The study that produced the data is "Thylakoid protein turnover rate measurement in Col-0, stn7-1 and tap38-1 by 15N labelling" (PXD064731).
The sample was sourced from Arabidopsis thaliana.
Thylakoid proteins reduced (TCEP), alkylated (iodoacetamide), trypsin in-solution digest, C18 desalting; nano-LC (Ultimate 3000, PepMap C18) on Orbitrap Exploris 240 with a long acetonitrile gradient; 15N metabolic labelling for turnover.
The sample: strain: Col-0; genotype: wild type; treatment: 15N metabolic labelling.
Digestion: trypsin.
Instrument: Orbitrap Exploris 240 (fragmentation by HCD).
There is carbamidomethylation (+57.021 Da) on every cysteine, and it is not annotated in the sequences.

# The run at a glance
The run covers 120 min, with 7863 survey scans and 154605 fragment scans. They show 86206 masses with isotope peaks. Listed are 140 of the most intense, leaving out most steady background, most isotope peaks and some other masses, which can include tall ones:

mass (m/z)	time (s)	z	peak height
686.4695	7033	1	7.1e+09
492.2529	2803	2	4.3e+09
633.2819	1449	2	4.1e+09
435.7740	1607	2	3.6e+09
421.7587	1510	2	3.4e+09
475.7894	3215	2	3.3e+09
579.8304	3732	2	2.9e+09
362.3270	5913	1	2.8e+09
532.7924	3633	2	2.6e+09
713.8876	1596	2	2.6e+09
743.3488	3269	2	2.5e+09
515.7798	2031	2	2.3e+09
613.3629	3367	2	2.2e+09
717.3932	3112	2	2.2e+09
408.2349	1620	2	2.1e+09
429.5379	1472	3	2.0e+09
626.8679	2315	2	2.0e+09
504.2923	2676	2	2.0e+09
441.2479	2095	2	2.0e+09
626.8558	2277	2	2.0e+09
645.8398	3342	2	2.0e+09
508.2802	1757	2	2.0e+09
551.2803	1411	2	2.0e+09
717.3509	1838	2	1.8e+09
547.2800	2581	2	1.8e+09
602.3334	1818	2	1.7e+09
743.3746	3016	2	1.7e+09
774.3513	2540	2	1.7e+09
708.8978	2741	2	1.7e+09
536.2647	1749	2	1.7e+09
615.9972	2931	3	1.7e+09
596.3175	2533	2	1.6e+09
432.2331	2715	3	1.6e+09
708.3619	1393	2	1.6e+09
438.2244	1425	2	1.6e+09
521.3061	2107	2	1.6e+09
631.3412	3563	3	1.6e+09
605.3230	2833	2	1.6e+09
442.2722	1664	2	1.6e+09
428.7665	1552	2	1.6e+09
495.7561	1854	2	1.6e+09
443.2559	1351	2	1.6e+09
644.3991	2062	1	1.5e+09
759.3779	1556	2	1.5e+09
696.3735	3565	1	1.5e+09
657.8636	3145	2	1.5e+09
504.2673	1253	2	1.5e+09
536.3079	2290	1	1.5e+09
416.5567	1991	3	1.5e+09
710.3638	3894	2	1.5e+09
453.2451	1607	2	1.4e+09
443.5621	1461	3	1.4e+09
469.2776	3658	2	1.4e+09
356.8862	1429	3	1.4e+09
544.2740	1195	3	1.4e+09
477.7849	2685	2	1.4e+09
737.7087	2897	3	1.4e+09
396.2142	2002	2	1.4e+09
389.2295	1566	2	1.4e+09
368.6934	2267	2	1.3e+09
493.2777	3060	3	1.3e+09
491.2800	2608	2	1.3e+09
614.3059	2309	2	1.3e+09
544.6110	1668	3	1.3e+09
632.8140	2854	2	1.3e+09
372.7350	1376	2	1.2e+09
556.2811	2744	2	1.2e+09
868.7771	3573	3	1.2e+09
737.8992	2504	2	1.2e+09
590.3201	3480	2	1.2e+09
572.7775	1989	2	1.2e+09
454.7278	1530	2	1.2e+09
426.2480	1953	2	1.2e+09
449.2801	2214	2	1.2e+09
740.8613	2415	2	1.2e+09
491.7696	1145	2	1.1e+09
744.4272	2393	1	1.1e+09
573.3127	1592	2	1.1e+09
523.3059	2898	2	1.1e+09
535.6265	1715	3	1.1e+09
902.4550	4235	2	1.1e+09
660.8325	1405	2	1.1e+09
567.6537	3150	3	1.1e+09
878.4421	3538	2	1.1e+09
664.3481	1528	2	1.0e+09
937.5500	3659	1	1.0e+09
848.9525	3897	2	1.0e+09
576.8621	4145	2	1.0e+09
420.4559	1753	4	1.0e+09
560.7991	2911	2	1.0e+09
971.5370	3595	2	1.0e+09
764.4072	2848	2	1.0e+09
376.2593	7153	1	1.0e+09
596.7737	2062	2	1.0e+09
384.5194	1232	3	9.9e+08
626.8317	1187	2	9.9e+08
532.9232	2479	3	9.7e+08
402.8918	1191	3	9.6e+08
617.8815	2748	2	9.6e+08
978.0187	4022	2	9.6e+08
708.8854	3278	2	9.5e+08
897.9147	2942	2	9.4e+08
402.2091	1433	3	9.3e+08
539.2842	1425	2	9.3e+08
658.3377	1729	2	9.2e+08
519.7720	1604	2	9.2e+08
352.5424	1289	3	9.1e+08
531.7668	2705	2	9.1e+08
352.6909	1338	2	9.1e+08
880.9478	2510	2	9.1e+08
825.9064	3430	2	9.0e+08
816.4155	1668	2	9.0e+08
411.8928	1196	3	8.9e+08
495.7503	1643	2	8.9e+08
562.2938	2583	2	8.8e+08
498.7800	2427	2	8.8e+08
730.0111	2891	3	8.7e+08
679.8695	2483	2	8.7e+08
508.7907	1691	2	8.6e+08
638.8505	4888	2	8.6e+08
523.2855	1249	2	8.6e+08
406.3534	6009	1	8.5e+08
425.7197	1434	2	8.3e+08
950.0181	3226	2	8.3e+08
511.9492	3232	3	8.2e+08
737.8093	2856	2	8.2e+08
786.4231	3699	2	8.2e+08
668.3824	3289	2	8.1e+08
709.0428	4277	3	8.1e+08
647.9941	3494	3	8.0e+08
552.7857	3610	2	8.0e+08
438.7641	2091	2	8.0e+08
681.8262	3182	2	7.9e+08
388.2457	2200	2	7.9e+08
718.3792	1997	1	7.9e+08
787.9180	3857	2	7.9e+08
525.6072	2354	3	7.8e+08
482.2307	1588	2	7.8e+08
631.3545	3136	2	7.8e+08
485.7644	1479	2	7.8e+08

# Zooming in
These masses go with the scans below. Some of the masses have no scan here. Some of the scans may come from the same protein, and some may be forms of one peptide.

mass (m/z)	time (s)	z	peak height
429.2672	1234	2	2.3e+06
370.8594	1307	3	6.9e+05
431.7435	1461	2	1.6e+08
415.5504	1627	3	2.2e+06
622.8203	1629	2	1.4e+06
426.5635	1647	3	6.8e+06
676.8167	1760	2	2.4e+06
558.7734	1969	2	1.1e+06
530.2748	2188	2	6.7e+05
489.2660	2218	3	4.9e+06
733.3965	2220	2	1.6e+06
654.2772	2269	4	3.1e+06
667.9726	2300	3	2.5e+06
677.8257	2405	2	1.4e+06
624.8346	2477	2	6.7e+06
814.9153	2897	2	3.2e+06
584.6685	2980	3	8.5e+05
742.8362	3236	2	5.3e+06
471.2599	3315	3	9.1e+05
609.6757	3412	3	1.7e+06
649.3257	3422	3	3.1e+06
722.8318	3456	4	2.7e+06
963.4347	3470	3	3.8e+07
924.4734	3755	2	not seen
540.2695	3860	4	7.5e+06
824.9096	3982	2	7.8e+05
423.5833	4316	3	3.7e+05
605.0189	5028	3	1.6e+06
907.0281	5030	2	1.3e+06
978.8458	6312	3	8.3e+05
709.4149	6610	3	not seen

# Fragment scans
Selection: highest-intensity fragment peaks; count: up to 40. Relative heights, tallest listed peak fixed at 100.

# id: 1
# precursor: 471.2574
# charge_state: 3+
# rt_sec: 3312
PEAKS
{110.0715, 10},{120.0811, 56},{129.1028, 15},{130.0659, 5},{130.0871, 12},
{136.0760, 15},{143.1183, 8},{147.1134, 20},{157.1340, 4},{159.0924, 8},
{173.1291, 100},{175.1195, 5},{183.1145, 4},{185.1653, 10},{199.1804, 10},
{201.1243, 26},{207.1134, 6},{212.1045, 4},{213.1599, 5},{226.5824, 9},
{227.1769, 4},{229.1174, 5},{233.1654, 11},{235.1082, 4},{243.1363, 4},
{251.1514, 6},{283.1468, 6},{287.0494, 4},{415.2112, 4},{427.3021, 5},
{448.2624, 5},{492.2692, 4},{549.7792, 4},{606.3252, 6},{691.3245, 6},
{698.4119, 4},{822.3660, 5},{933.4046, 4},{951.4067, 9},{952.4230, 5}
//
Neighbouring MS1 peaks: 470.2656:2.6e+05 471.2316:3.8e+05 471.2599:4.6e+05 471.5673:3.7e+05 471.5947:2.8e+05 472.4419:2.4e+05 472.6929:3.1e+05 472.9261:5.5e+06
Fragment annotation: 147.1134 y1 +K, 448.2624 y4 +AMV, 698.4119 y6 +HI, 492.2692 y9^2+ +GVE, 549.7792 y10^2+ +D, 606.3252 y11^2+ +L, 201.1243 b2 +SL, 129.1028 y1-H2O, 130.0871 y1-NH3, 183.1145 b2-H2O, 173.1291 a2, 199.1804 internal-LL-CO, 227.1769 internal-LL, 229.1174 internal-LD, 251.1514 internal-HI, 110.0715 H immonium
Leading candidate: SLLDGVEHIAMVK
Certainty: 99%
Alternative assignments: n/a
Protein: Monofunctional riboflavin biosynthesis protein RIBA 2, chloroplastic (RIBA2, Q6NLQ7)

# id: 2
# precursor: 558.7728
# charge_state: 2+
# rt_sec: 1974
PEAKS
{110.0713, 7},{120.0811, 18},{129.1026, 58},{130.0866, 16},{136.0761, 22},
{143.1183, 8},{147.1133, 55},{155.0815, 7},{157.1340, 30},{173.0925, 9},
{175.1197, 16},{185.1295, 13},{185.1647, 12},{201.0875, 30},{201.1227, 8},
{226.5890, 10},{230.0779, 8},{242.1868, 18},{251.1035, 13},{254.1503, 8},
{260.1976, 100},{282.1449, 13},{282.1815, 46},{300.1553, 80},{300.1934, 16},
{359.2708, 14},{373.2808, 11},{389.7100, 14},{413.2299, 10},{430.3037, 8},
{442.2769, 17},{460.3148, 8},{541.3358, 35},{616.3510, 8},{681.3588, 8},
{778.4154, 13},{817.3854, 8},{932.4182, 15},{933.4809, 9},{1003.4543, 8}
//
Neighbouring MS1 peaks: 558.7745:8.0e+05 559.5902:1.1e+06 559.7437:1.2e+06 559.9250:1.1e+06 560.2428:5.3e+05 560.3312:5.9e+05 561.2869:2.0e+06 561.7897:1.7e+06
Fragment annotation: 175.1197 y1 +R, 442.2769 y4 +PIG, 817.3854 y7 +MED, 932.4182 y8 +D, 1003.4543 y9 +A, 185.1295 b2 +LA, 300.1553 b3 +D, 282.1449 b3-H2O, 157.1340 a2
Leading candidate: LADMEDPIGR
Certainty: 99%
Alternative assignments: n/a
Protein: Delta-1-pyrroline-5-carboxylate synthase A (P5CSA, P54887)

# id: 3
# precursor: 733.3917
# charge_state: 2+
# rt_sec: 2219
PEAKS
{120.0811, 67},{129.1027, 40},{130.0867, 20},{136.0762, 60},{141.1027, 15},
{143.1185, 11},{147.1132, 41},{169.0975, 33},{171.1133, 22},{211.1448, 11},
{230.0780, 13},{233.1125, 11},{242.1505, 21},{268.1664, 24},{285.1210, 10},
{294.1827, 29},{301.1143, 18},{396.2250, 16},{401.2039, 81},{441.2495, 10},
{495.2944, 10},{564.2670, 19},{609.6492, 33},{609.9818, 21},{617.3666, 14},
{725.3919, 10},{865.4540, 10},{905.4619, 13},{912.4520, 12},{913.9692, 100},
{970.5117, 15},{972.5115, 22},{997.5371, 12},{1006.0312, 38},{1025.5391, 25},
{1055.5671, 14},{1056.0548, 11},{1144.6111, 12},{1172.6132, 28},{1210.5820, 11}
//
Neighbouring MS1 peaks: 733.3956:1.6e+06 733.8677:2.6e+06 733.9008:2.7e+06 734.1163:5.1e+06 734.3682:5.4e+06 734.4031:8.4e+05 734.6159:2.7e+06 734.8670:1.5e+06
Fragment annotation: 147.1132 y1 +K, 294.1827 y2 +F, 441.2495 y3 +F, 242.1505 b2 +IQ, 912.4520 b8, 1025.5391 b9 +L, 1172.6132 b10 +F, 129.1027 y1-H2O, 130.0867 y1-NH3, 1144.6111 a10, 301.1143 internal-NEG, 120.0811 F immonium
Leading candidate: IQVDRNEGLFFK
Certainty: 90%
Alternative assignments: n/a
Protein: 8-amino-7-oxononanoate synthase (MZB10.8, Q9SS82)

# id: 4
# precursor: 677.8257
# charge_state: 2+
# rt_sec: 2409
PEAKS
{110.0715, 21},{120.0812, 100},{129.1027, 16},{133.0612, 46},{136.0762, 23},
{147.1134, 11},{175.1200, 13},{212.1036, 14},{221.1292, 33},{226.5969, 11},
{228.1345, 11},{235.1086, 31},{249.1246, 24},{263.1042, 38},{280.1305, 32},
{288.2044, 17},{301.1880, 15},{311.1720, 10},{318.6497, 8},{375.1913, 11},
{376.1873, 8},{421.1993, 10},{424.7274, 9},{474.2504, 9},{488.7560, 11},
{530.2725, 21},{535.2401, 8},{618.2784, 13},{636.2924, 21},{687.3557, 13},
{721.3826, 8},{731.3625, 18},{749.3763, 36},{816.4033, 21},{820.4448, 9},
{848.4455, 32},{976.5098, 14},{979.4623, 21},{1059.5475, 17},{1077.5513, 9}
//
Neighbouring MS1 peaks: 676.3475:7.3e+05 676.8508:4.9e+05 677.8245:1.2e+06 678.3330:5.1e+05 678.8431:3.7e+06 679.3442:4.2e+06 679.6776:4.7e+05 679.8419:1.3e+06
Fragment annotation: 175.1200 y1 +R, 474.2504 y4 +ANN, 687.3557 y6 +NV, 816.4033 y7 +E, 979.4623 y8 +Y, 263.1042 b2 +DF, 376.1873 b3 +L, 235.1086 a2, 120.0812 F immonium, 136.0762 Y immonium
Leading candidate: DFLYENVANNR
Certainty: 99%
Alternative assignments: n/a
Protein: DCC family protein At1g52590, chloroplastic (At1g52590, Q9SSR1)

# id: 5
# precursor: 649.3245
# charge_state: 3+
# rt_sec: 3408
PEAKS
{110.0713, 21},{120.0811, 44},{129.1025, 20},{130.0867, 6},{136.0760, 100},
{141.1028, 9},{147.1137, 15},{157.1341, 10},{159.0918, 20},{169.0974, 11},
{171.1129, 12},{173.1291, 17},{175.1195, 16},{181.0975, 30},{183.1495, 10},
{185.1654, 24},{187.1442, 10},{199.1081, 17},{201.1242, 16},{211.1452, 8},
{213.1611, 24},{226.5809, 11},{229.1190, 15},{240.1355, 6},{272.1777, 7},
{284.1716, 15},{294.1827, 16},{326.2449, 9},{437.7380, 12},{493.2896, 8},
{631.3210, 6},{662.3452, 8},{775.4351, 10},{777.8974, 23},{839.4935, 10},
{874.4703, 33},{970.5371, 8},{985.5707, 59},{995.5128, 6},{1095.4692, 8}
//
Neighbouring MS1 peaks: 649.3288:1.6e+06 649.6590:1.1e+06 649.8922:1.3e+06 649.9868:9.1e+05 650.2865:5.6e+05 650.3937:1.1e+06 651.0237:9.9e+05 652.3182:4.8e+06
Fragment annotation: 147.1137 y1 +K, 284.1716 y2 +H, 839.4935 y7, 970.5371 y8 +M, 777.8974 y14^2+, 229.1190 b2 +LD, 631.3210 b6, 129.1025 y1-H2O, 130.0867 y1-NH3, 201.1242 a2, 240.1355 internal-PAA, 326.2449 internal-LLV, 110.0713 H immonium, 136.0760 Y immonium
Leading candidate: LDYPAACNAMETLLVHK
Certainty: 90%
Alternative assignments: n/a
Protein: Delta-1-pyrroline-5-carboxylate synthase A (P5CSA, P54887) (or a close relative)

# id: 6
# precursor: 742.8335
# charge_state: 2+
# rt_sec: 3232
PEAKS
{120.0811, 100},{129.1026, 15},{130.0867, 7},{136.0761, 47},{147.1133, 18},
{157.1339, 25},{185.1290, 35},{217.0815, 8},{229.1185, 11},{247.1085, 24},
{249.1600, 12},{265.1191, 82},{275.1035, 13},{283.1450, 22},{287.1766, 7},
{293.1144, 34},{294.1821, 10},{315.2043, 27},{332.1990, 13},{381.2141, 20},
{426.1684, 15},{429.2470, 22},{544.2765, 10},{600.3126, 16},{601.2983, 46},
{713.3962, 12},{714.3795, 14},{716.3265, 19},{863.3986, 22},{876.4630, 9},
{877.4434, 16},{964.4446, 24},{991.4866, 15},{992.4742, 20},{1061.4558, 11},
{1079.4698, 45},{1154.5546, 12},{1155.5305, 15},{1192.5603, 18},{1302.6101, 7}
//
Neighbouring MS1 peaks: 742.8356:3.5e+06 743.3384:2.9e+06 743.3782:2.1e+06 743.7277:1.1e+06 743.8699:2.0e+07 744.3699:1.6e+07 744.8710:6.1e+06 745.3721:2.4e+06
Fragment annotation: 147.1133 y1 +K, 294.1821 y2 +F, 381.2141 y3 +S, 544.2765 y4 +Y, 601.2983 y5 +G, 716.3265 y6 +D, 863.3986 y7 +F, 964.4446 y8 +T, 1079.4698 y9 +D, 1192.5603 y10 +I, 293.1144 b2 +EY, 129.1026 y1-H2O, 130.0867 y1-NH3, 1061.4558 y9-H2O, 275.1035 b2-H2O, 265.1191 a2, 217.0815 internal-DT, 229.1185 internal-ID, 120.0811 F immonium, 136.0761 Y immonium
Leading candidate: EYIDTFDGYSFK
Certainty: 99%
Alternative assignments: n/a
Protein: PsbP domain-containing protein 1, chloroplastic (PPD1, O23403)
Looks chimeric with: LAFYDYIGNNPAK (2+), giving 185.1290 b2, 315.2043 y3, 332.1990 b3, 429.2470 y4, 600.3126 y6, 713.3962 y7, 876.4630 y8, 991.4866 y9, 1154.5546 y10

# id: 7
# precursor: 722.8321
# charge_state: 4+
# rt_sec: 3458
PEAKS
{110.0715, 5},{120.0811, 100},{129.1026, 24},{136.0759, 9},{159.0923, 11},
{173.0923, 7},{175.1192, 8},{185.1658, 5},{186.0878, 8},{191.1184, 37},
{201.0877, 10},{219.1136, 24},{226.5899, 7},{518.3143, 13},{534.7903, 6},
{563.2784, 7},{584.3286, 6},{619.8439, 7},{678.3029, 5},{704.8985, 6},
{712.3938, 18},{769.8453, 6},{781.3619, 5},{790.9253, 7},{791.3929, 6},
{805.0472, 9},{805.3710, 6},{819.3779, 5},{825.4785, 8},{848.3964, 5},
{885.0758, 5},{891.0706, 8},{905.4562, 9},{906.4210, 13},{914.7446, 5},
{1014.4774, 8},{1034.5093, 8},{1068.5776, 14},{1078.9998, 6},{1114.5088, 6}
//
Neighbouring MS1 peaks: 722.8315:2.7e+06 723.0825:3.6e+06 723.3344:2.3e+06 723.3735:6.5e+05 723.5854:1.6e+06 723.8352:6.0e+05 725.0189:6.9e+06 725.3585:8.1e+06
Fragment annotation: 175.1192 y1 +R, 563.2784 y5, 678.3029 y6 +D, 791.3929 y7 +L, 906.4210 y8 +D, 1034.5093 y9 +K, 219.1136 b2 +FA, 191.1184 a2, 173.0923 internal-AE-CO, 186.0878 internal-AN, 201.0877 internal-AE, 120.0811 F immonium
Leading candidate: FAEEANAEFDKVGEDAMKDLDEASTR
Certainty: 90%
Alternative assignments: n/a
Protein: 8-amino-7-oxononanoate synthase (MZB10.8, Q9SS82)

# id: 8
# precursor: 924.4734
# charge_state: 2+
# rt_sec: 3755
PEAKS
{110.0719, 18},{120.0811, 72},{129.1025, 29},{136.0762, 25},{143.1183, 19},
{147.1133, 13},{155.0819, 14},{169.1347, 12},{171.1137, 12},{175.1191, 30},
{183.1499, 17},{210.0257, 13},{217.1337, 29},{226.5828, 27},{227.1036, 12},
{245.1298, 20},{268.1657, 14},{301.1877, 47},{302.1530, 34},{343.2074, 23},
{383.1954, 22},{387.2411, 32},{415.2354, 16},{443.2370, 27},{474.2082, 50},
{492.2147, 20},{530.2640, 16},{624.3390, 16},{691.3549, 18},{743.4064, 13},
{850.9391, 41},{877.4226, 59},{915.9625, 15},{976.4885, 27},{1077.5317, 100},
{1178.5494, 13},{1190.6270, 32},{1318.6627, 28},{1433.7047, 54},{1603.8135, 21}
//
Fragment annotation: 175.1191 y1 +R, 343.2074 y3 +PA, 691.3549 y6 +NFS, 877.4226 y8 +GE, 976.4885 y9 +V, 1077.5317 y10 +T, 1190.6270 y11 +I, 1318.6627 y12 +Q, 1433.7047 y13 +D, 1603.8135 y15 +GI, 850.9391 y16^2+ +P, 245.1298 b2 +FP, 302.1530 b3 +G, 415.2354 b4 +I, 530.2640 b5 +D, 217.1337 a2, 387.2411 a4, 915.9625 parent-NH3^2+, 143.1183 internal-GI-CO, 155.0819 internal-PG, 171.1137 internal-GI, 268.1657 internal-PGI, 383.1954 internal-PGID, 624.3390 internal-PGIDQI, 120.0811 F immonium
Leading candidate: FPGIDQITVGENFSPAR
Certainty: 99%
Alternative assignments: n/a
Protein: Stress-response A/B barrel domain-containing protein UP3 (UP3, Q9SIP1)

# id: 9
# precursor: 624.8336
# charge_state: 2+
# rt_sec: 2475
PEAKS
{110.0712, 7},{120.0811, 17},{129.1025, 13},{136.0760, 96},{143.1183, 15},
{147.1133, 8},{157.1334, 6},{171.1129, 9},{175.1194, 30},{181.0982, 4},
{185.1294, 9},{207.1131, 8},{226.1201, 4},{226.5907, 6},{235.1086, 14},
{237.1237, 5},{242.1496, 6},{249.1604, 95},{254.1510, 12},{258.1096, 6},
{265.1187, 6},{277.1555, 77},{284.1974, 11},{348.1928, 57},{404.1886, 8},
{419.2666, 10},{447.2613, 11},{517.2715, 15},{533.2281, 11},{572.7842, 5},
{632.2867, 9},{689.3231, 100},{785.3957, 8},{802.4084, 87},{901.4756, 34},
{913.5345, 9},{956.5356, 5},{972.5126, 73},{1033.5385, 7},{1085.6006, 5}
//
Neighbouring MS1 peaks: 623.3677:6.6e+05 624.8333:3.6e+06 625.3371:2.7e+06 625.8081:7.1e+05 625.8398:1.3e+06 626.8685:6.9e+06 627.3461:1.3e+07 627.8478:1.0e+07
Fragment annotation: 175.1194 y1 +R, 404.1886 y3 +ND, 533.2281 y4 +E, 689.3231 y6 +GV, 802.4084 y7 +L, 901.4756 y8 +V, 972.5126 y9 +A, 1085.6006 y10 +L, 277.1555 b2 +YL, 348.1928 b3 +A, 447.2613 b4 +V, 249.1604 a2, 419.2666 a4, 143.1183 internal-AV-CO, 157.1334 internal-LA-CO, 171.1129 internal-AV, 185.1294 internal-LA, 284.1974 internal-LAV, 136.0760 Y immonium
Leading candidate: YLAVLGVENDR
Certainty: 99%
Alternative assignments: n/a
Protein: PsbP domain-containing protein 1, chloroplastic (PPD1, O23403)

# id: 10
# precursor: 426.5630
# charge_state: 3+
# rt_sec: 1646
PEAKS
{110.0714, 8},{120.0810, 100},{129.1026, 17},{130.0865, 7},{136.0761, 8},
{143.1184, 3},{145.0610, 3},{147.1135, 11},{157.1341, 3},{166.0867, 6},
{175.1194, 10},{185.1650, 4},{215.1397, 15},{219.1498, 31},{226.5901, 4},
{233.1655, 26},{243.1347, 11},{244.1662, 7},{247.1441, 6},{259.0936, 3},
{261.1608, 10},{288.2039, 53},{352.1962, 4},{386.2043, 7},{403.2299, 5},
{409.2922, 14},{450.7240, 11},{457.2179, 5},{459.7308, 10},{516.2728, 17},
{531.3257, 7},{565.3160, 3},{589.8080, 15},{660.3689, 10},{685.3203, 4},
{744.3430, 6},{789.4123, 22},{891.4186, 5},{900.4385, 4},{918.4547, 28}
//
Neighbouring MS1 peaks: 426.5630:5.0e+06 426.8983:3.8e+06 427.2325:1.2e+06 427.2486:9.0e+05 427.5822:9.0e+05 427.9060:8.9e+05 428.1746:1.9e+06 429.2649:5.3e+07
Fragment annotation: 175.1194 y1 +R, 288.2039 y2 +L, 403.2299 y3 +D, 531.3257 y4 +K, 660.3689 y5 +E, 789.4123 y6 +E, 918.4547 y7 +E, 459.7308 y7^2+, 516.2728 y8^2+ +L, 589.8080 y9^2+ +F, 247.1441 b2 +VF, 386.2043 y3-NH3, 900.4385 y7-H2O, 450.7240 y7-H2O^2+, 219.1498 a2, 215.1397 internal-LE-CO, 233.1655 internal-FL-CO, 243.1347 internal-LE, 259.0936 internal-EE, 261.1608 internal-FL, 120.0810 F immonium
Leading candidate: VFLEEEKDLR
Certainty: 99%
Alternative assignments: n/a
Protein: PsbP domain-containing protein 1, chloroplastic (PPD1, O23403)

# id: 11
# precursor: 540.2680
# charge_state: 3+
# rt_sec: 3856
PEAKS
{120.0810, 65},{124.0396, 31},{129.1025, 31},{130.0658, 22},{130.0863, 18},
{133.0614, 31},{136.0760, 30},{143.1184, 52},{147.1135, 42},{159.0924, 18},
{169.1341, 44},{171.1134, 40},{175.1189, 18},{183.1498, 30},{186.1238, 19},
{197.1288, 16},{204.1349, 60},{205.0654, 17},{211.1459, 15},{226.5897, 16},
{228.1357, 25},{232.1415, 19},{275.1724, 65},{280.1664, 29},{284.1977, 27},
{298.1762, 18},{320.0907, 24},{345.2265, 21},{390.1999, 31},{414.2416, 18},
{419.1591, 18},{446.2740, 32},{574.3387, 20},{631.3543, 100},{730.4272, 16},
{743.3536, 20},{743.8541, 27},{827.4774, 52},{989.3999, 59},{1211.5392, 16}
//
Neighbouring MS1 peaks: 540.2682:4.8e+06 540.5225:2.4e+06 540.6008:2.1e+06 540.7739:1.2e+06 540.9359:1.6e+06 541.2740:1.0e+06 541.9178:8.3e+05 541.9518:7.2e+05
Fragment annotation: none made
Leading candidate: no confident match

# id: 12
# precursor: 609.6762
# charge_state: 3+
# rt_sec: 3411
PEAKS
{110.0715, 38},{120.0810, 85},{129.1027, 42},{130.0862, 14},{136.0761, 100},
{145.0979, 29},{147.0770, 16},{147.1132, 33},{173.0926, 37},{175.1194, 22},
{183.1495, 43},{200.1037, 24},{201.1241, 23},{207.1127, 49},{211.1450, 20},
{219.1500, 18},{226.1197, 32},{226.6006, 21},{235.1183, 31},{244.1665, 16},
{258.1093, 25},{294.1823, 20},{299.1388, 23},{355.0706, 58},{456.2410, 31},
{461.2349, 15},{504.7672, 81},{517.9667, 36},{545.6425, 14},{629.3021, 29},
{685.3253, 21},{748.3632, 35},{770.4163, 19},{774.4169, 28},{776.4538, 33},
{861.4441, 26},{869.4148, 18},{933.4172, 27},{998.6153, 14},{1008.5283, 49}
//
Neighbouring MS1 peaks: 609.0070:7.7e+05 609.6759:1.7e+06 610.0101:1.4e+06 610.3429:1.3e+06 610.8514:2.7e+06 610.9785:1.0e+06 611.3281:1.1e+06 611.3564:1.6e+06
Fragment annotation: 147.1132 y1 +K, 294.1823 y2 +F, 998.6153 y8, 776.4538 y13^2+, 517.9667 y13^3+, 129.1027 y1-H2O, 130.0862 y1-NH3, 258.1093 b3-H2O, 147.0770 a2, 110.0715 H immonium, 120.0810 F immonium
Leading candidate: SSTPQSQIIEHIVLFK
Certainty: 85%
Alternative assignments: n/a
Protein: Stress-response A/B barrel domain-containing protein UP3 (UP3, Q9SIP1)

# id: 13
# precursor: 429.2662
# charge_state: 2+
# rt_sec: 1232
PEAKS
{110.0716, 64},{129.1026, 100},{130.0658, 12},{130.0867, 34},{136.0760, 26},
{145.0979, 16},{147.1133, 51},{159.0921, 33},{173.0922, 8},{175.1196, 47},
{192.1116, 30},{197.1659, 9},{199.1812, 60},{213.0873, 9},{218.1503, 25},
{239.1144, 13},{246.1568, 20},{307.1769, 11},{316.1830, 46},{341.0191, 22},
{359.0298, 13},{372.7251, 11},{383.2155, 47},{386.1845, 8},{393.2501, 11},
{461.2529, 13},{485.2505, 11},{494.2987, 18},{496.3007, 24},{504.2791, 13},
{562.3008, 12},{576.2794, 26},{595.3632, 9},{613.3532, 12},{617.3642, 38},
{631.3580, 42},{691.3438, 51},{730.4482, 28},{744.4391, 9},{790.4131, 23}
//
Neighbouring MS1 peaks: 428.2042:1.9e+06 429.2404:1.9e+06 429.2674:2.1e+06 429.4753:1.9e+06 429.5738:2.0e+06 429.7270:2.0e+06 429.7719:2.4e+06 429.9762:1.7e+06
Fragment annotation: 147.1133 y1 +K, 393.2501 y3 +FV, 494.2987 y4 +T, 631.3580 y5 +H, 316.1830 y5^2+, 744.4391 y6 +I, 372.7251 y6^2+, 129.1026 y1-H2O, 130.0867 y1-NH3, 613.3532 y5-H2O, 307.1769 y5-H2O^2+, 199.1812 a2, 386.1845 internal-HTF, 485.2505 internal-HTFV, 110.0716 H immonium
Leading candidate: LIHTFVK
Certainty: 99%
Alternative assignments: n/a
Protein: Delta-1-pyrroline-5-carboxylate synthase A (P5CSA, P54887)

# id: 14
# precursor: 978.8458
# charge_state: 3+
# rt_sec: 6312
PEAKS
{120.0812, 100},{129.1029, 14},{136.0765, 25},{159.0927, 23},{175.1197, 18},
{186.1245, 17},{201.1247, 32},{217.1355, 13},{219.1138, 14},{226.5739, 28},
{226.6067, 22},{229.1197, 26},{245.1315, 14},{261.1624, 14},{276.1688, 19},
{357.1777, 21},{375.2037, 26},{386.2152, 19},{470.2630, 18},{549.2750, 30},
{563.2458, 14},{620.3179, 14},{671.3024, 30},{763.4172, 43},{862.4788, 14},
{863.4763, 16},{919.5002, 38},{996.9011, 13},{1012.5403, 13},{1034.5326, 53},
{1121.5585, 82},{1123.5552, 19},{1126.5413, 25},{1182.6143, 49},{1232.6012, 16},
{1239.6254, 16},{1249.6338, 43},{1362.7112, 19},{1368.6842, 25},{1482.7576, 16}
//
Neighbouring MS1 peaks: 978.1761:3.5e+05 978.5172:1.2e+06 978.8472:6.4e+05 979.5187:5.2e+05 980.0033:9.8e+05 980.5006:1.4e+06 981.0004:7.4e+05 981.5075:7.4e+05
Fragment annotation: 175.1197 y1 +R, 386.2152 y4 +GGP, 549.2750 y5 +Y, 763.4172 y7 +TL, 862.4788 y8 +V, 919.5002 y9 +G, 1034.5326 y10 +N(+0.98), 1121.5585 y11 +S, 1249.6338 y12 +Q, 1362.7112 y13 +L, 229.1197 b2 +DL, 671.3024 b6, 1126.5413 b10, 1239.6254 b11 +L, 1232.6012 y12-NH3, 1482.7576 b13-NH3, 201.1247 a2, 219.1138 internal-FA, 261.1624 internal-IF, 357.1777 internal-LNE, 470.2630 internal-LNEL, 120.0812 F immonium, 136.0765 Y immonium, 863.4763 y8 M+1
Leading candidate: DLEQNAVLNELIFALQSN(+0.98)GVTLYGGPR via the M+2 peak
Certainty: 90%
Alternative assignments: n/a
Protein: Delta-1-pyrroline-5-carboxylate synthase A (P5CSA, P54887)

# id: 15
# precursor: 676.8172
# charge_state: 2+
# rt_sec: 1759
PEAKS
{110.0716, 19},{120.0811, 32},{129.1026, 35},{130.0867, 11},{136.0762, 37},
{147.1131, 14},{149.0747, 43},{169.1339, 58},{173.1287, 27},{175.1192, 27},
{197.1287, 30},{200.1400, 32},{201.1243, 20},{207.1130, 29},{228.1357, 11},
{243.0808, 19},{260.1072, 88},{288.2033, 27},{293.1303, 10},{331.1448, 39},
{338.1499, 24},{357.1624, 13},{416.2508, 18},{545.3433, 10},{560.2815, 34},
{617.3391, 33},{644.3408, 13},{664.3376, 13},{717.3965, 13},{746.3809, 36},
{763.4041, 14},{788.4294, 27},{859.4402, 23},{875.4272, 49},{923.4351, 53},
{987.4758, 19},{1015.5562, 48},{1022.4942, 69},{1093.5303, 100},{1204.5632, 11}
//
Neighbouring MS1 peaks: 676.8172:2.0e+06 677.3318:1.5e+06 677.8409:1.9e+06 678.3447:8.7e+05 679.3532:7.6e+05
Fragment annotation: 175.1192 y1 +R, 617.3391 y6, 746.3809 y7 +E, 875.4272 y8 +E, 1022.4942 y9 +F, 1093.5303 y10 +A, 260.1072 b2 +MQ, 331.1448 b3 +A, 1204.5632 y11-NH3, 243.0808 b2-NH3, 200.1400 internal-LN-CO, 228.1357 internal-LN, 120.0811 F immonium
Leading candidate: MQAFEESAGLNR
Certainty: 99%
Alternative assignments: n/a
Protein: 8-amino-7-oxononanoate synthase (MZB10.8, Q9SS82)
Looks chimeric with: YAPVCVTM(+15.99)PTAK (2+), giving 147.1131 y1, 416.2508 y4, 664.3376 y6, 763.4041 y7, 923.4351 y8

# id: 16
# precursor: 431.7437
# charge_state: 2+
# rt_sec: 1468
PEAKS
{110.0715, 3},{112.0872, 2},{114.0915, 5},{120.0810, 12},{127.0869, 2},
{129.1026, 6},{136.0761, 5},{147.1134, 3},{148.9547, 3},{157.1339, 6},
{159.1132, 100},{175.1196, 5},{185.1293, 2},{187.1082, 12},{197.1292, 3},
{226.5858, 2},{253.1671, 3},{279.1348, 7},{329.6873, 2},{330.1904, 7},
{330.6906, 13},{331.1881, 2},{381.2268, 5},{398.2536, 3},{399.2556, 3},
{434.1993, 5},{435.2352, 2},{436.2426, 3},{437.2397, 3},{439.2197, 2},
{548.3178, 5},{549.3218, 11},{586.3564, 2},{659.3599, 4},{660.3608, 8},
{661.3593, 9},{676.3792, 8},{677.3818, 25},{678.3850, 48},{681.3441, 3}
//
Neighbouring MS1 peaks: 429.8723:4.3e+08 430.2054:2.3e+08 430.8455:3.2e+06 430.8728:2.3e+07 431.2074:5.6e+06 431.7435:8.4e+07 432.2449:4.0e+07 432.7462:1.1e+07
Fragment annotation: none made
Leading candidate: unknown

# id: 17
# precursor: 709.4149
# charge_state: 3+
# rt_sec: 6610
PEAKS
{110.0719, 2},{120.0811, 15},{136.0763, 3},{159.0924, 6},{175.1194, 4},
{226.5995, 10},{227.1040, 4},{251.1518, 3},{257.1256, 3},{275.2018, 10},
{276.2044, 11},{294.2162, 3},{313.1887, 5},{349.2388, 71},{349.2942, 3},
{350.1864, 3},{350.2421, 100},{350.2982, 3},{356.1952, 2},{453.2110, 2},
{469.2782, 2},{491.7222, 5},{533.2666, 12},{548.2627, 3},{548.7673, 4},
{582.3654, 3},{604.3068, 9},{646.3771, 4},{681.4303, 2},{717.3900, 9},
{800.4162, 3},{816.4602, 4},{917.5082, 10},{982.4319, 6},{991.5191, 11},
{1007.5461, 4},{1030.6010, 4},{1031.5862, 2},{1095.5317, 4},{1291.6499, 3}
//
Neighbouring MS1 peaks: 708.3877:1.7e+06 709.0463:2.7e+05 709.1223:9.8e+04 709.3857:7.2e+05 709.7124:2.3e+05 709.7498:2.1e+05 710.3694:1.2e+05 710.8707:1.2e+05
Fragment annotation: 646.3771 y6, 1007.5461 y9 +DFV, 257.1256 b3 +GAQ, 356.1952 b4 +V, 469.2782 b5 +L, 582.3654 b6 +I, 681.4303 b7 +V, 120.0811 F immonium
Leading candidate: GAQVLIVPELVDFVVTALDK
Certainty: 90%
Alternative assignments: n/a
Protein: hypothetical protein (AT9943_LOCUS3775, A0A7G2E1W3)
Looks chimeric with: HLSDPFGNNLLTVIAGTAER (3+), giving 175.1194 y1, 251.1518 b2, 453.2110 b4, 533.2666 y5, 604.3068 y6, 717.3900 y7, 816.4602 y8, 917.5082 y9, 1030.6010 y10, 1095.5317 b10

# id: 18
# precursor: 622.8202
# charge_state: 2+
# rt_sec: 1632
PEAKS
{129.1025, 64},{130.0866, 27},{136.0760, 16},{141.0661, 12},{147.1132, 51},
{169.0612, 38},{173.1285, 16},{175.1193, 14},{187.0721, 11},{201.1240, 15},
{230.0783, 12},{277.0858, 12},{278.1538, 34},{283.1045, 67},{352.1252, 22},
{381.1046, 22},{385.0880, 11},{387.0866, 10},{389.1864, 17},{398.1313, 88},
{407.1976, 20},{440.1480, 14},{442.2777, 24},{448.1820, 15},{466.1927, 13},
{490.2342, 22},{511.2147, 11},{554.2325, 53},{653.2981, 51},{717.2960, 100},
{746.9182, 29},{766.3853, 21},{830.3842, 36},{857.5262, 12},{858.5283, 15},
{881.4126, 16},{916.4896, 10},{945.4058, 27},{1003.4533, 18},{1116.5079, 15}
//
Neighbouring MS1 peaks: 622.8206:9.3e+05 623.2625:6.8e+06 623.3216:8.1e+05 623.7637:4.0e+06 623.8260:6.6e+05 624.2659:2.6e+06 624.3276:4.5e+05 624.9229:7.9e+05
Compared with scan 2, this peptide measures about 128.09 Da heavier. Recurring here: that scan's y1, y4 and y9.
Fragment annotation: 175.1193 y1 +R, 442.2777 y4 +PIG, 1003.4533 y9
Leading candidate: KLADMEDPIGR
Certainty: 90%
Alternative assignments: n/a
Protein: Delta-1-pyrroline-5-carboxylate synthase A (P5CSA, P54887)

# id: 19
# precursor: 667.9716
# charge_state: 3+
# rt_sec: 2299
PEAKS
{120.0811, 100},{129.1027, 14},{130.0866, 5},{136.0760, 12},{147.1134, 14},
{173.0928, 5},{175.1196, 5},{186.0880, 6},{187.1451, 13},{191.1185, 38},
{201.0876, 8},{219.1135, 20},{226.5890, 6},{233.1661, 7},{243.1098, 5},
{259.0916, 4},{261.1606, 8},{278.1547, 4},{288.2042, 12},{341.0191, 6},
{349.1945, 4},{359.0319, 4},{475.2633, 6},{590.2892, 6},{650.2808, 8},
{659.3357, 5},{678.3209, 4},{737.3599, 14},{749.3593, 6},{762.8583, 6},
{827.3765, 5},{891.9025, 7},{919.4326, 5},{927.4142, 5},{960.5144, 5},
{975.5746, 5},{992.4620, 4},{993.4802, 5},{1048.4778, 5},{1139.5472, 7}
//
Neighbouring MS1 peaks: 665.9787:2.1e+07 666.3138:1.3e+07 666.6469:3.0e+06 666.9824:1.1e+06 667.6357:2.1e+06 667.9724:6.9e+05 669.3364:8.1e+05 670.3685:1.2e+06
Fragment annotation: 147.1134 y1 +K, 278.1547 y2 +M, 349.1945 y3 +A, 650.2808 y6 +GED, 749.3593 y7 +V, 992.4620 y9 +DK, 1139.5472 y10 +F, 762.8583 y14^2+, 827.3765 y15^2+ +E, 891.9025 y16^2+ +E, 927.4142 y17^2+ +A, 219.1135 b2 +FA, 129.1027 y1-H2O, 130.0866 y1-NH3, 191.1185 a2, 173.0928 internal-AE-CO, 186.0880 internal-AN, 201.0876 internal-AE, 259.0916 internal-EE, 120.0811 F immonium
Leading candidate: FAEEANAEFDKVGEDAMK via the M+1 peak
Certainty: 99%
Alternative assignments: n/a
Protein: 8-amino-7-oxononanoate synthase (MZB10.8, Q9SS82)

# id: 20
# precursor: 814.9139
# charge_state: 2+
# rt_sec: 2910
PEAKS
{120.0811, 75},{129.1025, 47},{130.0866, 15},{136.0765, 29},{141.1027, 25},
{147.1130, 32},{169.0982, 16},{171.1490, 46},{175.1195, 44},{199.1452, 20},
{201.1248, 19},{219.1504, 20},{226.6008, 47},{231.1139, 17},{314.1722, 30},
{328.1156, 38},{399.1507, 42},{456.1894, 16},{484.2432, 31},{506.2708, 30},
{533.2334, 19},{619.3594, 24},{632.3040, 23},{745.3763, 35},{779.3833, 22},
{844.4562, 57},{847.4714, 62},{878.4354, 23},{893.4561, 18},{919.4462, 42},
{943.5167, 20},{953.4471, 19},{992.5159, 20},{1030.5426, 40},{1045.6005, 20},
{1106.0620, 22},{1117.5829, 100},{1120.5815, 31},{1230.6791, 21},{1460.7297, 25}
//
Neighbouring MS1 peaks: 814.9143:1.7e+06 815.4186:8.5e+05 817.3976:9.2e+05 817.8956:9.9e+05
Fragment annotation: 175.1195 y1 +R, 533.2334 y4 +END, 632.3040 y5 +V, 745.3763 y6 +L, 844.4562 y7 +V, 943.5167 y8 +V, 1030.5426 y9 +S, 1117.5829 y10 +S, 1230.6791 y11 +I, 1460.7297 y13 +DD, 779.3833 y14^2+ +P, 169.0982 b2 +AP, 399.1507 b4 +DD, 141.1027 a2, 328.1156 internal-PDD
Leading candidate: APDDISSVVLVENDR
Certainty: 99%
Alternative assignments: n/a
Protein: DCC family protein At1g52590, chloroplastic (At1g52590, Q9SSR1)

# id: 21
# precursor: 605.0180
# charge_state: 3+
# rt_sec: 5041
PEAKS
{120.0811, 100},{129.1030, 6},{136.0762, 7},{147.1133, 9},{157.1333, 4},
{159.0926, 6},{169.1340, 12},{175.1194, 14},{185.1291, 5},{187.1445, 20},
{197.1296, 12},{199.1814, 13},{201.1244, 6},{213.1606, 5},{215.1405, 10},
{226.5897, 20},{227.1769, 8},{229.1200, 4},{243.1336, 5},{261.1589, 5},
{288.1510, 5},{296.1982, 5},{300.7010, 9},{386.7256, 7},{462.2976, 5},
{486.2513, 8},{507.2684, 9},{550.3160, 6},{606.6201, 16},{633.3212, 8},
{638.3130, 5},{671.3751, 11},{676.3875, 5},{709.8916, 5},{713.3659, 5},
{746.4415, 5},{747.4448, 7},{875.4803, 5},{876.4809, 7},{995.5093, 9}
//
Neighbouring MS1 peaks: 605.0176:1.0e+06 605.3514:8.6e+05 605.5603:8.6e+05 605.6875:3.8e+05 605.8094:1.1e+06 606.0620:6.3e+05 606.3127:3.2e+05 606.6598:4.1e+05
Fragment annotation: 147.1133 y1 +K, 462.2976 y4 +TTI, 746.4415 y7 +ANV, 875.4803 y8 +E, 227.1769 b2 +IL, 129.1030 y1-H2O, 671.3751 y13-NH3^2+, 199.1814 a2
Leading candidate: ILLDIADALEANVTTIK
Certainty: 90%
Alternative assignments: n/a
Protein: Delta-1-pyrroline-5-carboxylate synthase A (P5CSA, P54887)

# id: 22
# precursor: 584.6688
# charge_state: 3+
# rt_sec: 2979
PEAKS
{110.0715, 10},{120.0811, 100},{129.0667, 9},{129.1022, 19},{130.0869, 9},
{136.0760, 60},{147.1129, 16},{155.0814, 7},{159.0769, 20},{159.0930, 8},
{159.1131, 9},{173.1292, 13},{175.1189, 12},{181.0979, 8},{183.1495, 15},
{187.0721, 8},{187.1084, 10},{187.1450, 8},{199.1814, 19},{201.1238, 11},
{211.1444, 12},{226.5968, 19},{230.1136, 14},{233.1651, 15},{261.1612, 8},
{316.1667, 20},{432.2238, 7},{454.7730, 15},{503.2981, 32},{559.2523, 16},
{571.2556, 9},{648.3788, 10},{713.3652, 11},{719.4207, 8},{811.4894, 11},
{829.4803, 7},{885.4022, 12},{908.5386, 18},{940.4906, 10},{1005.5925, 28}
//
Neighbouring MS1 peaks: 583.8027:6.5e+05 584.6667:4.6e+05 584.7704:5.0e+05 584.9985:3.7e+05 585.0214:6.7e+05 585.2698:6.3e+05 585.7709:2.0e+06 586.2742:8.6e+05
Fragment annotation: 147.1129 y1 +K, 811.4894 y7, 908.5386 y8 +P, 454.7730 y8^2+, 1005.5925 y9 +P, 503.2981 y9^2+, 187.1084 b2 +VS, 129.1022 y1-H2O, 130.0869 y1-NH3, 316.1667 b3-H2O, 159.1131 a2, 129.0667 internal-GA, 159.0769 internal-TG, 230.1136 internal-TGA, 233.1651 internal-FI-CO, 261.1612 internal-FI, 110.0715 H immonium, 120.0811 F immonium
Leading candidate: VSFITGAAPPPAHVIFK
Certainty: 90%
Alternative assignments: n/a
Protein: Butanoate--CoA ligase AAE1 (AAE1, F4HUK6)

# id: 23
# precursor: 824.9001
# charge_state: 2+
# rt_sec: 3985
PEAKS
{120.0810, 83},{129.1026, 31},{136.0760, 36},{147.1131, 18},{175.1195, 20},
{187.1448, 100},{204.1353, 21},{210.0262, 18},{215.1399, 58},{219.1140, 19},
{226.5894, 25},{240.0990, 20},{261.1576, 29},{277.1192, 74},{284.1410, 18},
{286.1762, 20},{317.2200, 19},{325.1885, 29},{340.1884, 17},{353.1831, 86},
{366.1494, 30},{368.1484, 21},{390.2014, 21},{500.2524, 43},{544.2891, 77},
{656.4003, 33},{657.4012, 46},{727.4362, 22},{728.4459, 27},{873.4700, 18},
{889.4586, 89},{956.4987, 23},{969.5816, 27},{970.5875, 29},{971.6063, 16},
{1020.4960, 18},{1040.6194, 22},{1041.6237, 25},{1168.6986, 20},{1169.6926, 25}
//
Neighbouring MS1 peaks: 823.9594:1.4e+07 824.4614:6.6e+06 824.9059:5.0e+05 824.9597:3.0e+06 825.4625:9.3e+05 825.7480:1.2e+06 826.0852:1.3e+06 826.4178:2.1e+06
Fragment annotation: none made
Leading candidate: not identified

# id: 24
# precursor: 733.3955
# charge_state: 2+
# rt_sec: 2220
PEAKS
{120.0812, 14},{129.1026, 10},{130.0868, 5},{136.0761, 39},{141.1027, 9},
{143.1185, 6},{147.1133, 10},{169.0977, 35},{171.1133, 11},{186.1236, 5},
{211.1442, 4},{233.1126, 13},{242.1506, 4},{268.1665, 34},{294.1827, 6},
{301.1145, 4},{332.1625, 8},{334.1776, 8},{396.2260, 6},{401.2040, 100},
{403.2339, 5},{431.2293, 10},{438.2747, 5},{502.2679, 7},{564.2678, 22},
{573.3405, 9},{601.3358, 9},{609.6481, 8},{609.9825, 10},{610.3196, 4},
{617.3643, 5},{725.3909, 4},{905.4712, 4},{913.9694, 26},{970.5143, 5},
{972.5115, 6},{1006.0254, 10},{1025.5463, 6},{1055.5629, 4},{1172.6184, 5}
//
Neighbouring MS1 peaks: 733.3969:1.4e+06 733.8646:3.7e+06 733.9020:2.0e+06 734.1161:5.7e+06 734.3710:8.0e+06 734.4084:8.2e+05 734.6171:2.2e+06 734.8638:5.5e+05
Same precursor as scan 3 and at about the same time. Recurring here: scan 3's b2, b9, b10, y1 and y2.
Fragment annotation: 147.1133 y1 +K, 294.1827 y2 +F, 242.1506 b2 +IQ, 1025.5463 b9, 1172.6184 b10 +F, 129.1026 y1-H2O, 130.0868 y1-NH3, 120.0812 F immonium
Leading candidate: IQVDRNEGLFFK
Certainty: 90%
Alternative assignments: n/a
Protein: 8-amino-7-oxononanoate synthase (MZB10.8, Q9SS82)

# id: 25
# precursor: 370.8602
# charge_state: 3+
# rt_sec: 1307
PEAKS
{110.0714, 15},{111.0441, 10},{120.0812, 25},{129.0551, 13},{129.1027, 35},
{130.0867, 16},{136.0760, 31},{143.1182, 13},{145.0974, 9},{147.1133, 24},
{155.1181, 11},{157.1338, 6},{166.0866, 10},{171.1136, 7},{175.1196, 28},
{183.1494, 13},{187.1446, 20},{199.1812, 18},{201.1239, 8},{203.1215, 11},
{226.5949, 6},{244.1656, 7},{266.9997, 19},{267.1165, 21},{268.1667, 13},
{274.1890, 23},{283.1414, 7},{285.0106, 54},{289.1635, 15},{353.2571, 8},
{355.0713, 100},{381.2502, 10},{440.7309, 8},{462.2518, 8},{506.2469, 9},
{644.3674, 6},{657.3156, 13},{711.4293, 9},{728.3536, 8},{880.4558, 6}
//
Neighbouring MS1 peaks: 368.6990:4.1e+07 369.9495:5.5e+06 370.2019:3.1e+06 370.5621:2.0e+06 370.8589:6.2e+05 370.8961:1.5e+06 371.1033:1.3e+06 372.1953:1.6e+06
Fragment annotation: 147.1133 y1 +K, 880.4558 y7, 440.7309 y7^2+, 506.2469 y8^2+ +M, 129.1027 y1-H2O, 130.0867 y1-NH3, 203.1215 a2, 120.0812 F immonium
Leading candidate: VMDSFRVEK
Certainty: 90%
Alternative assignments: n/a
Protein: PsbP domain-containing protein 1, chloroplastic (PPD1, O23403)

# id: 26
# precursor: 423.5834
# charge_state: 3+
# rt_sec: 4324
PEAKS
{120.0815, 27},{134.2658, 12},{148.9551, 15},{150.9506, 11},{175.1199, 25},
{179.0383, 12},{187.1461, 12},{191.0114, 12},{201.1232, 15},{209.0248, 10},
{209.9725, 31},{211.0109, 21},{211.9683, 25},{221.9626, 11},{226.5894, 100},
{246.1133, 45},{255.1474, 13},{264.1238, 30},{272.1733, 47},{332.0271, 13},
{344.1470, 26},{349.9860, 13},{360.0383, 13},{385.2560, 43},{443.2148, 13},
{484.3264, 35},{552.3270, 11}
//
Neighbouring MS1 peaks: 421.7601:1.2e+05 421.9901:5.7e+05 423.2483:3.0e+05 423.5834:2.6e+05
Fragment annotation: 175.1199 y1 +R, 272.1733 y2 +P, 385.2560 y3 +I, 484.3264 y4 +V, 344.1470 b3 +LDD, 443.2148 b4 +V, 255.1474 y2-NH3, 201.1232 a2
Leading candidate: LDDVIDLVIPR via the M+1 peak
Certainty: 99%
Alternative assignments: n/a
Protein: Delta-1-pyrroline-5-carboxylate synthase A (P5CSA, P54887) (or a close relative)

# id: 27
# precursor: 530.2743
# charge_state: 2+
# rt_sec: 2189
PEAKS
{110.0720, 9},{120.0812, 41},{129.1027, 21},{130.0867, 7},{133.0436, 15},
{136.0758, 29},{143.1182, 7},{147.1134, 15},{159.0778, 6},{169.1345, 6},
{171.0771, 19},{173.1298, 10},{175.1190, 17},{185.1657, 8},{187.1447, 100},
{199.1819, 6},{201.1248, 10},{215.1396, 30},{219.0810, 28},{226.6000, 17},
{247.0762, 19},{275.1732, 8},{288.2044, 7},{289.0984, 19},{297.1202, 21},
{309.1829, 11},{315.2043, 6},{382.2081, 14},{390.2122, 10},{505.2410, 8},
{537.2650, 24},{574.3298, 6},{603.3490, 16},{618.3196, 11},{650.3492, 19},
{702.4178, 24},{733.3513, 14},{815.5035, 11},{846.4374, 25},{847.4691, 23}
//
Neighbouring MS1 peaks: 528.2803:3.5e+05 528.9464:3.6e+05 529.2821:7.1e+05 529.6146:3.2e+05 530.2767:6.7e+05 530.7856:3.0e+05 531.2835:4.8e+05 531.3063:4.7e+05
Fragment annotation: 175.1190 y1 +R, 537.2650 y5, 650.3492 y6 +L, 297.1202 b3 +(-17.03)-QAN
Leading candidate: (-17.03)-QANILSTSSR
Certainty: 90%
Alternative assignments: n/a
Protein: PsbP domain-containing protein 1, chloroplastic (PPD1, O23403)

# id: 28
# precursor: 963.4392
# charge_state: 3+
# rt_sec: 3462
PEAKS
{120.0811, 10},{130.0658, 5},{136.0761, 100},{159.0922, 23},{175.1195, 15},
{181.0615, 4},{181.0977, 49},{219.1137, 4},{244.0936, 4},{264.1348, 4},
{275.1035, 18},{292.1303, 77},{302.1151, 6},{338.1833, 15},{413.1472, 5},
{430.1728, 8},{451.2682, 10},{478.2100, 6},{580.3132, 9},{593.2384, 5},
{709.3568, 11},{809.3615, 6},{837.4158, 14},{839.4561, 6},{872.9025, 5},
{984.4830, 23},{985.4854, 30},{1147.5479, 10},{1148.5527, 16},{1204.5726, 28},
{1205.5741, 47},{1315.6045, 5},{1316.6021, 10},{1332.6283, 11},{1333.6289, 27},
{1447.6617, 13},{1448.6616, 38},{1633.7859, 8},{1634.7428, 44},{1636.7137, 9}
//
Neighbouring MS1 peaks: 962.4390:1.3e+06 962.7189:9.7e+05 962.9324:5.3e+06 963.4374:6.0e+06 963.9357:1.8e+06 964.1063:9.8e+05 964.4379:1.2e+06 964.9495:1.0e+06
Fragment annotation: 175.1195 y1 +R, 219.1137 b2 +FA, 1147.5479 y10-H2O, 1333.6289 b12-H2O, 120.0811 F immonium
Leading candidate: FAEEANAEFDKVGEDAMKDLDEASTR
Certainty: 60%
Alternative assignments: n/a
Protein: 8-amino-7-oxononanoate synthase (MZB10.8, Q9SS82), if the peptide is right

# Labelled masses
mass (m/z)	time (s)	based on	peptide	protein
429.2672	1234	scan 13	LIHTFVK	P5CSA
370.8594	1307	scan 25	VMDSFRVEK	PPD1
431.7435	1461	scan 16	unknown	-
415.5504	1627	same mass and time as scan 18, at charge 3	KLADMEDPIGR	P5CSA
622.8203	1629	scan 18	KLADMEDPIGR	P5CSA
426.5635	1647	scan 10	VFLEEEKDLR	PPD1
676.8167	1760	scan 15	MQAFEESAGLNR	MZB10.8
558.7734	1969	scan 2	LADMEDPIGR	P5CSA
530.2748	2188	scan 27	(-17.03)-QANILSTSSR	PPD1
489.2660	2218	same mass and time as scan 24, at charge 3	IQVDRNEGLFFK	MZB10.8
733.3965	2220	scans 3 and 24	IQVDRNEGLFFK	MZB10.8
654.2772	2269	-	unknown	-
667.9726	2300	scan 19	FAEEANAEFDKVGEDAMK via the M+1 peak	MZB10.8
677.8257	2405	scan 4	DFLYENVANNR	At1g52590
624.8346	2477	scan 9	YLAVLGVENDR	PPD1
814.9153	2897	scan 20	APDDISSVVLVENDR	At1g52590
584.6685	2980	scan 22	VSFITGAAPPPAHVIFK	AAE1
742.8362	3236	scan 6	EYIDTFDGYSFK	PPD1
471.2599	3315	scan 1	SLLDGVEHIAMVK	RIBA2
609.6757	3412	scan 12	SSTPQSQIIEHIVLFK	UP3
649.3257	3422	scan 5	LDYPAACNAMETLLVHK	P5CSA (or a close relative)
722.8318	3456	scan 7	FAEEANAEFDKVGEDAMKDLDEASTR	MZB10.8
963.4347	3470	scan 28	FAEEANAEFDKVGEDAMKDLDEASTR (uncertain)	MZB10.8, if the peptide is right
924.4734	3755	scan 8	FPGIDQITVGENFSPAR	UP3
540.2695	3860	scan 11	unknown	-
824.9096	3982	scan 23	unknown	-
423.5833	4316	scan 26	LDDVIDLVIPR via the M+1 peak	P5CSA (or a close relative)
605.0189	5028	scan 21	ILLDIADALEANVTTIK	P5CSA
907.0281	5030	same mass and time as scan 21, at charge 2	ILLDIADALEANVTTIK	P5CSA
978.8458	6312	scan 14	DLEQNAVLNELIFALQSN(+0.98)GVTLYGGPR via the M+2 peak	P5CSA
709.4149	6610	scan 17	GAQVLIVPELVDFVVTALDK	hypothetical protein (A0A7G2E1W3)

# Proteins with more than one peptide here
- Scans 2, 5, 13, 14, 18, 21 and 26: 7 peptides of Delta-1-pyrroline-5-carboxylate synthase A (P5CSA, P54887). These scans cover residues 213-219, 320-336, 375-385, 480-490 and 537-580 of its 717 residues. 2 of the peptides could also come from a close relative.
- Scans 3, 7, 15, 19 and 24: 4 peptides of 8-amino-7-oxononanoate synthase (MZB10.8, Q9SS82). These scans cover residues 91-116, 125-136 and 153-164 of its 258 residues. Scan 28 may belong here too.
- Scans 4 and 20: 2 peptides of DCC family protein At1g52590, chloroplastic (At1g52590, Q9SSR1). These scans cover residues 101-115 and 150-160 of its 172 residues.
- Scans 6, 9, 10, 25 and 27: 5 peptides of PsbP domain-containing protein 1, chloroplastic (PPD1, O23403). These scans cover residues 111-122, 195-204, 245-255, 267-276 and 278-286 of its 287 residues.
- Scans 8 and 12: 2 peptides of Stress-response A/B barrel domain-containing protein UP3 (UP3, Q9SIP1). These scans cover residues 41-56 and 189-205 of its 263 residues.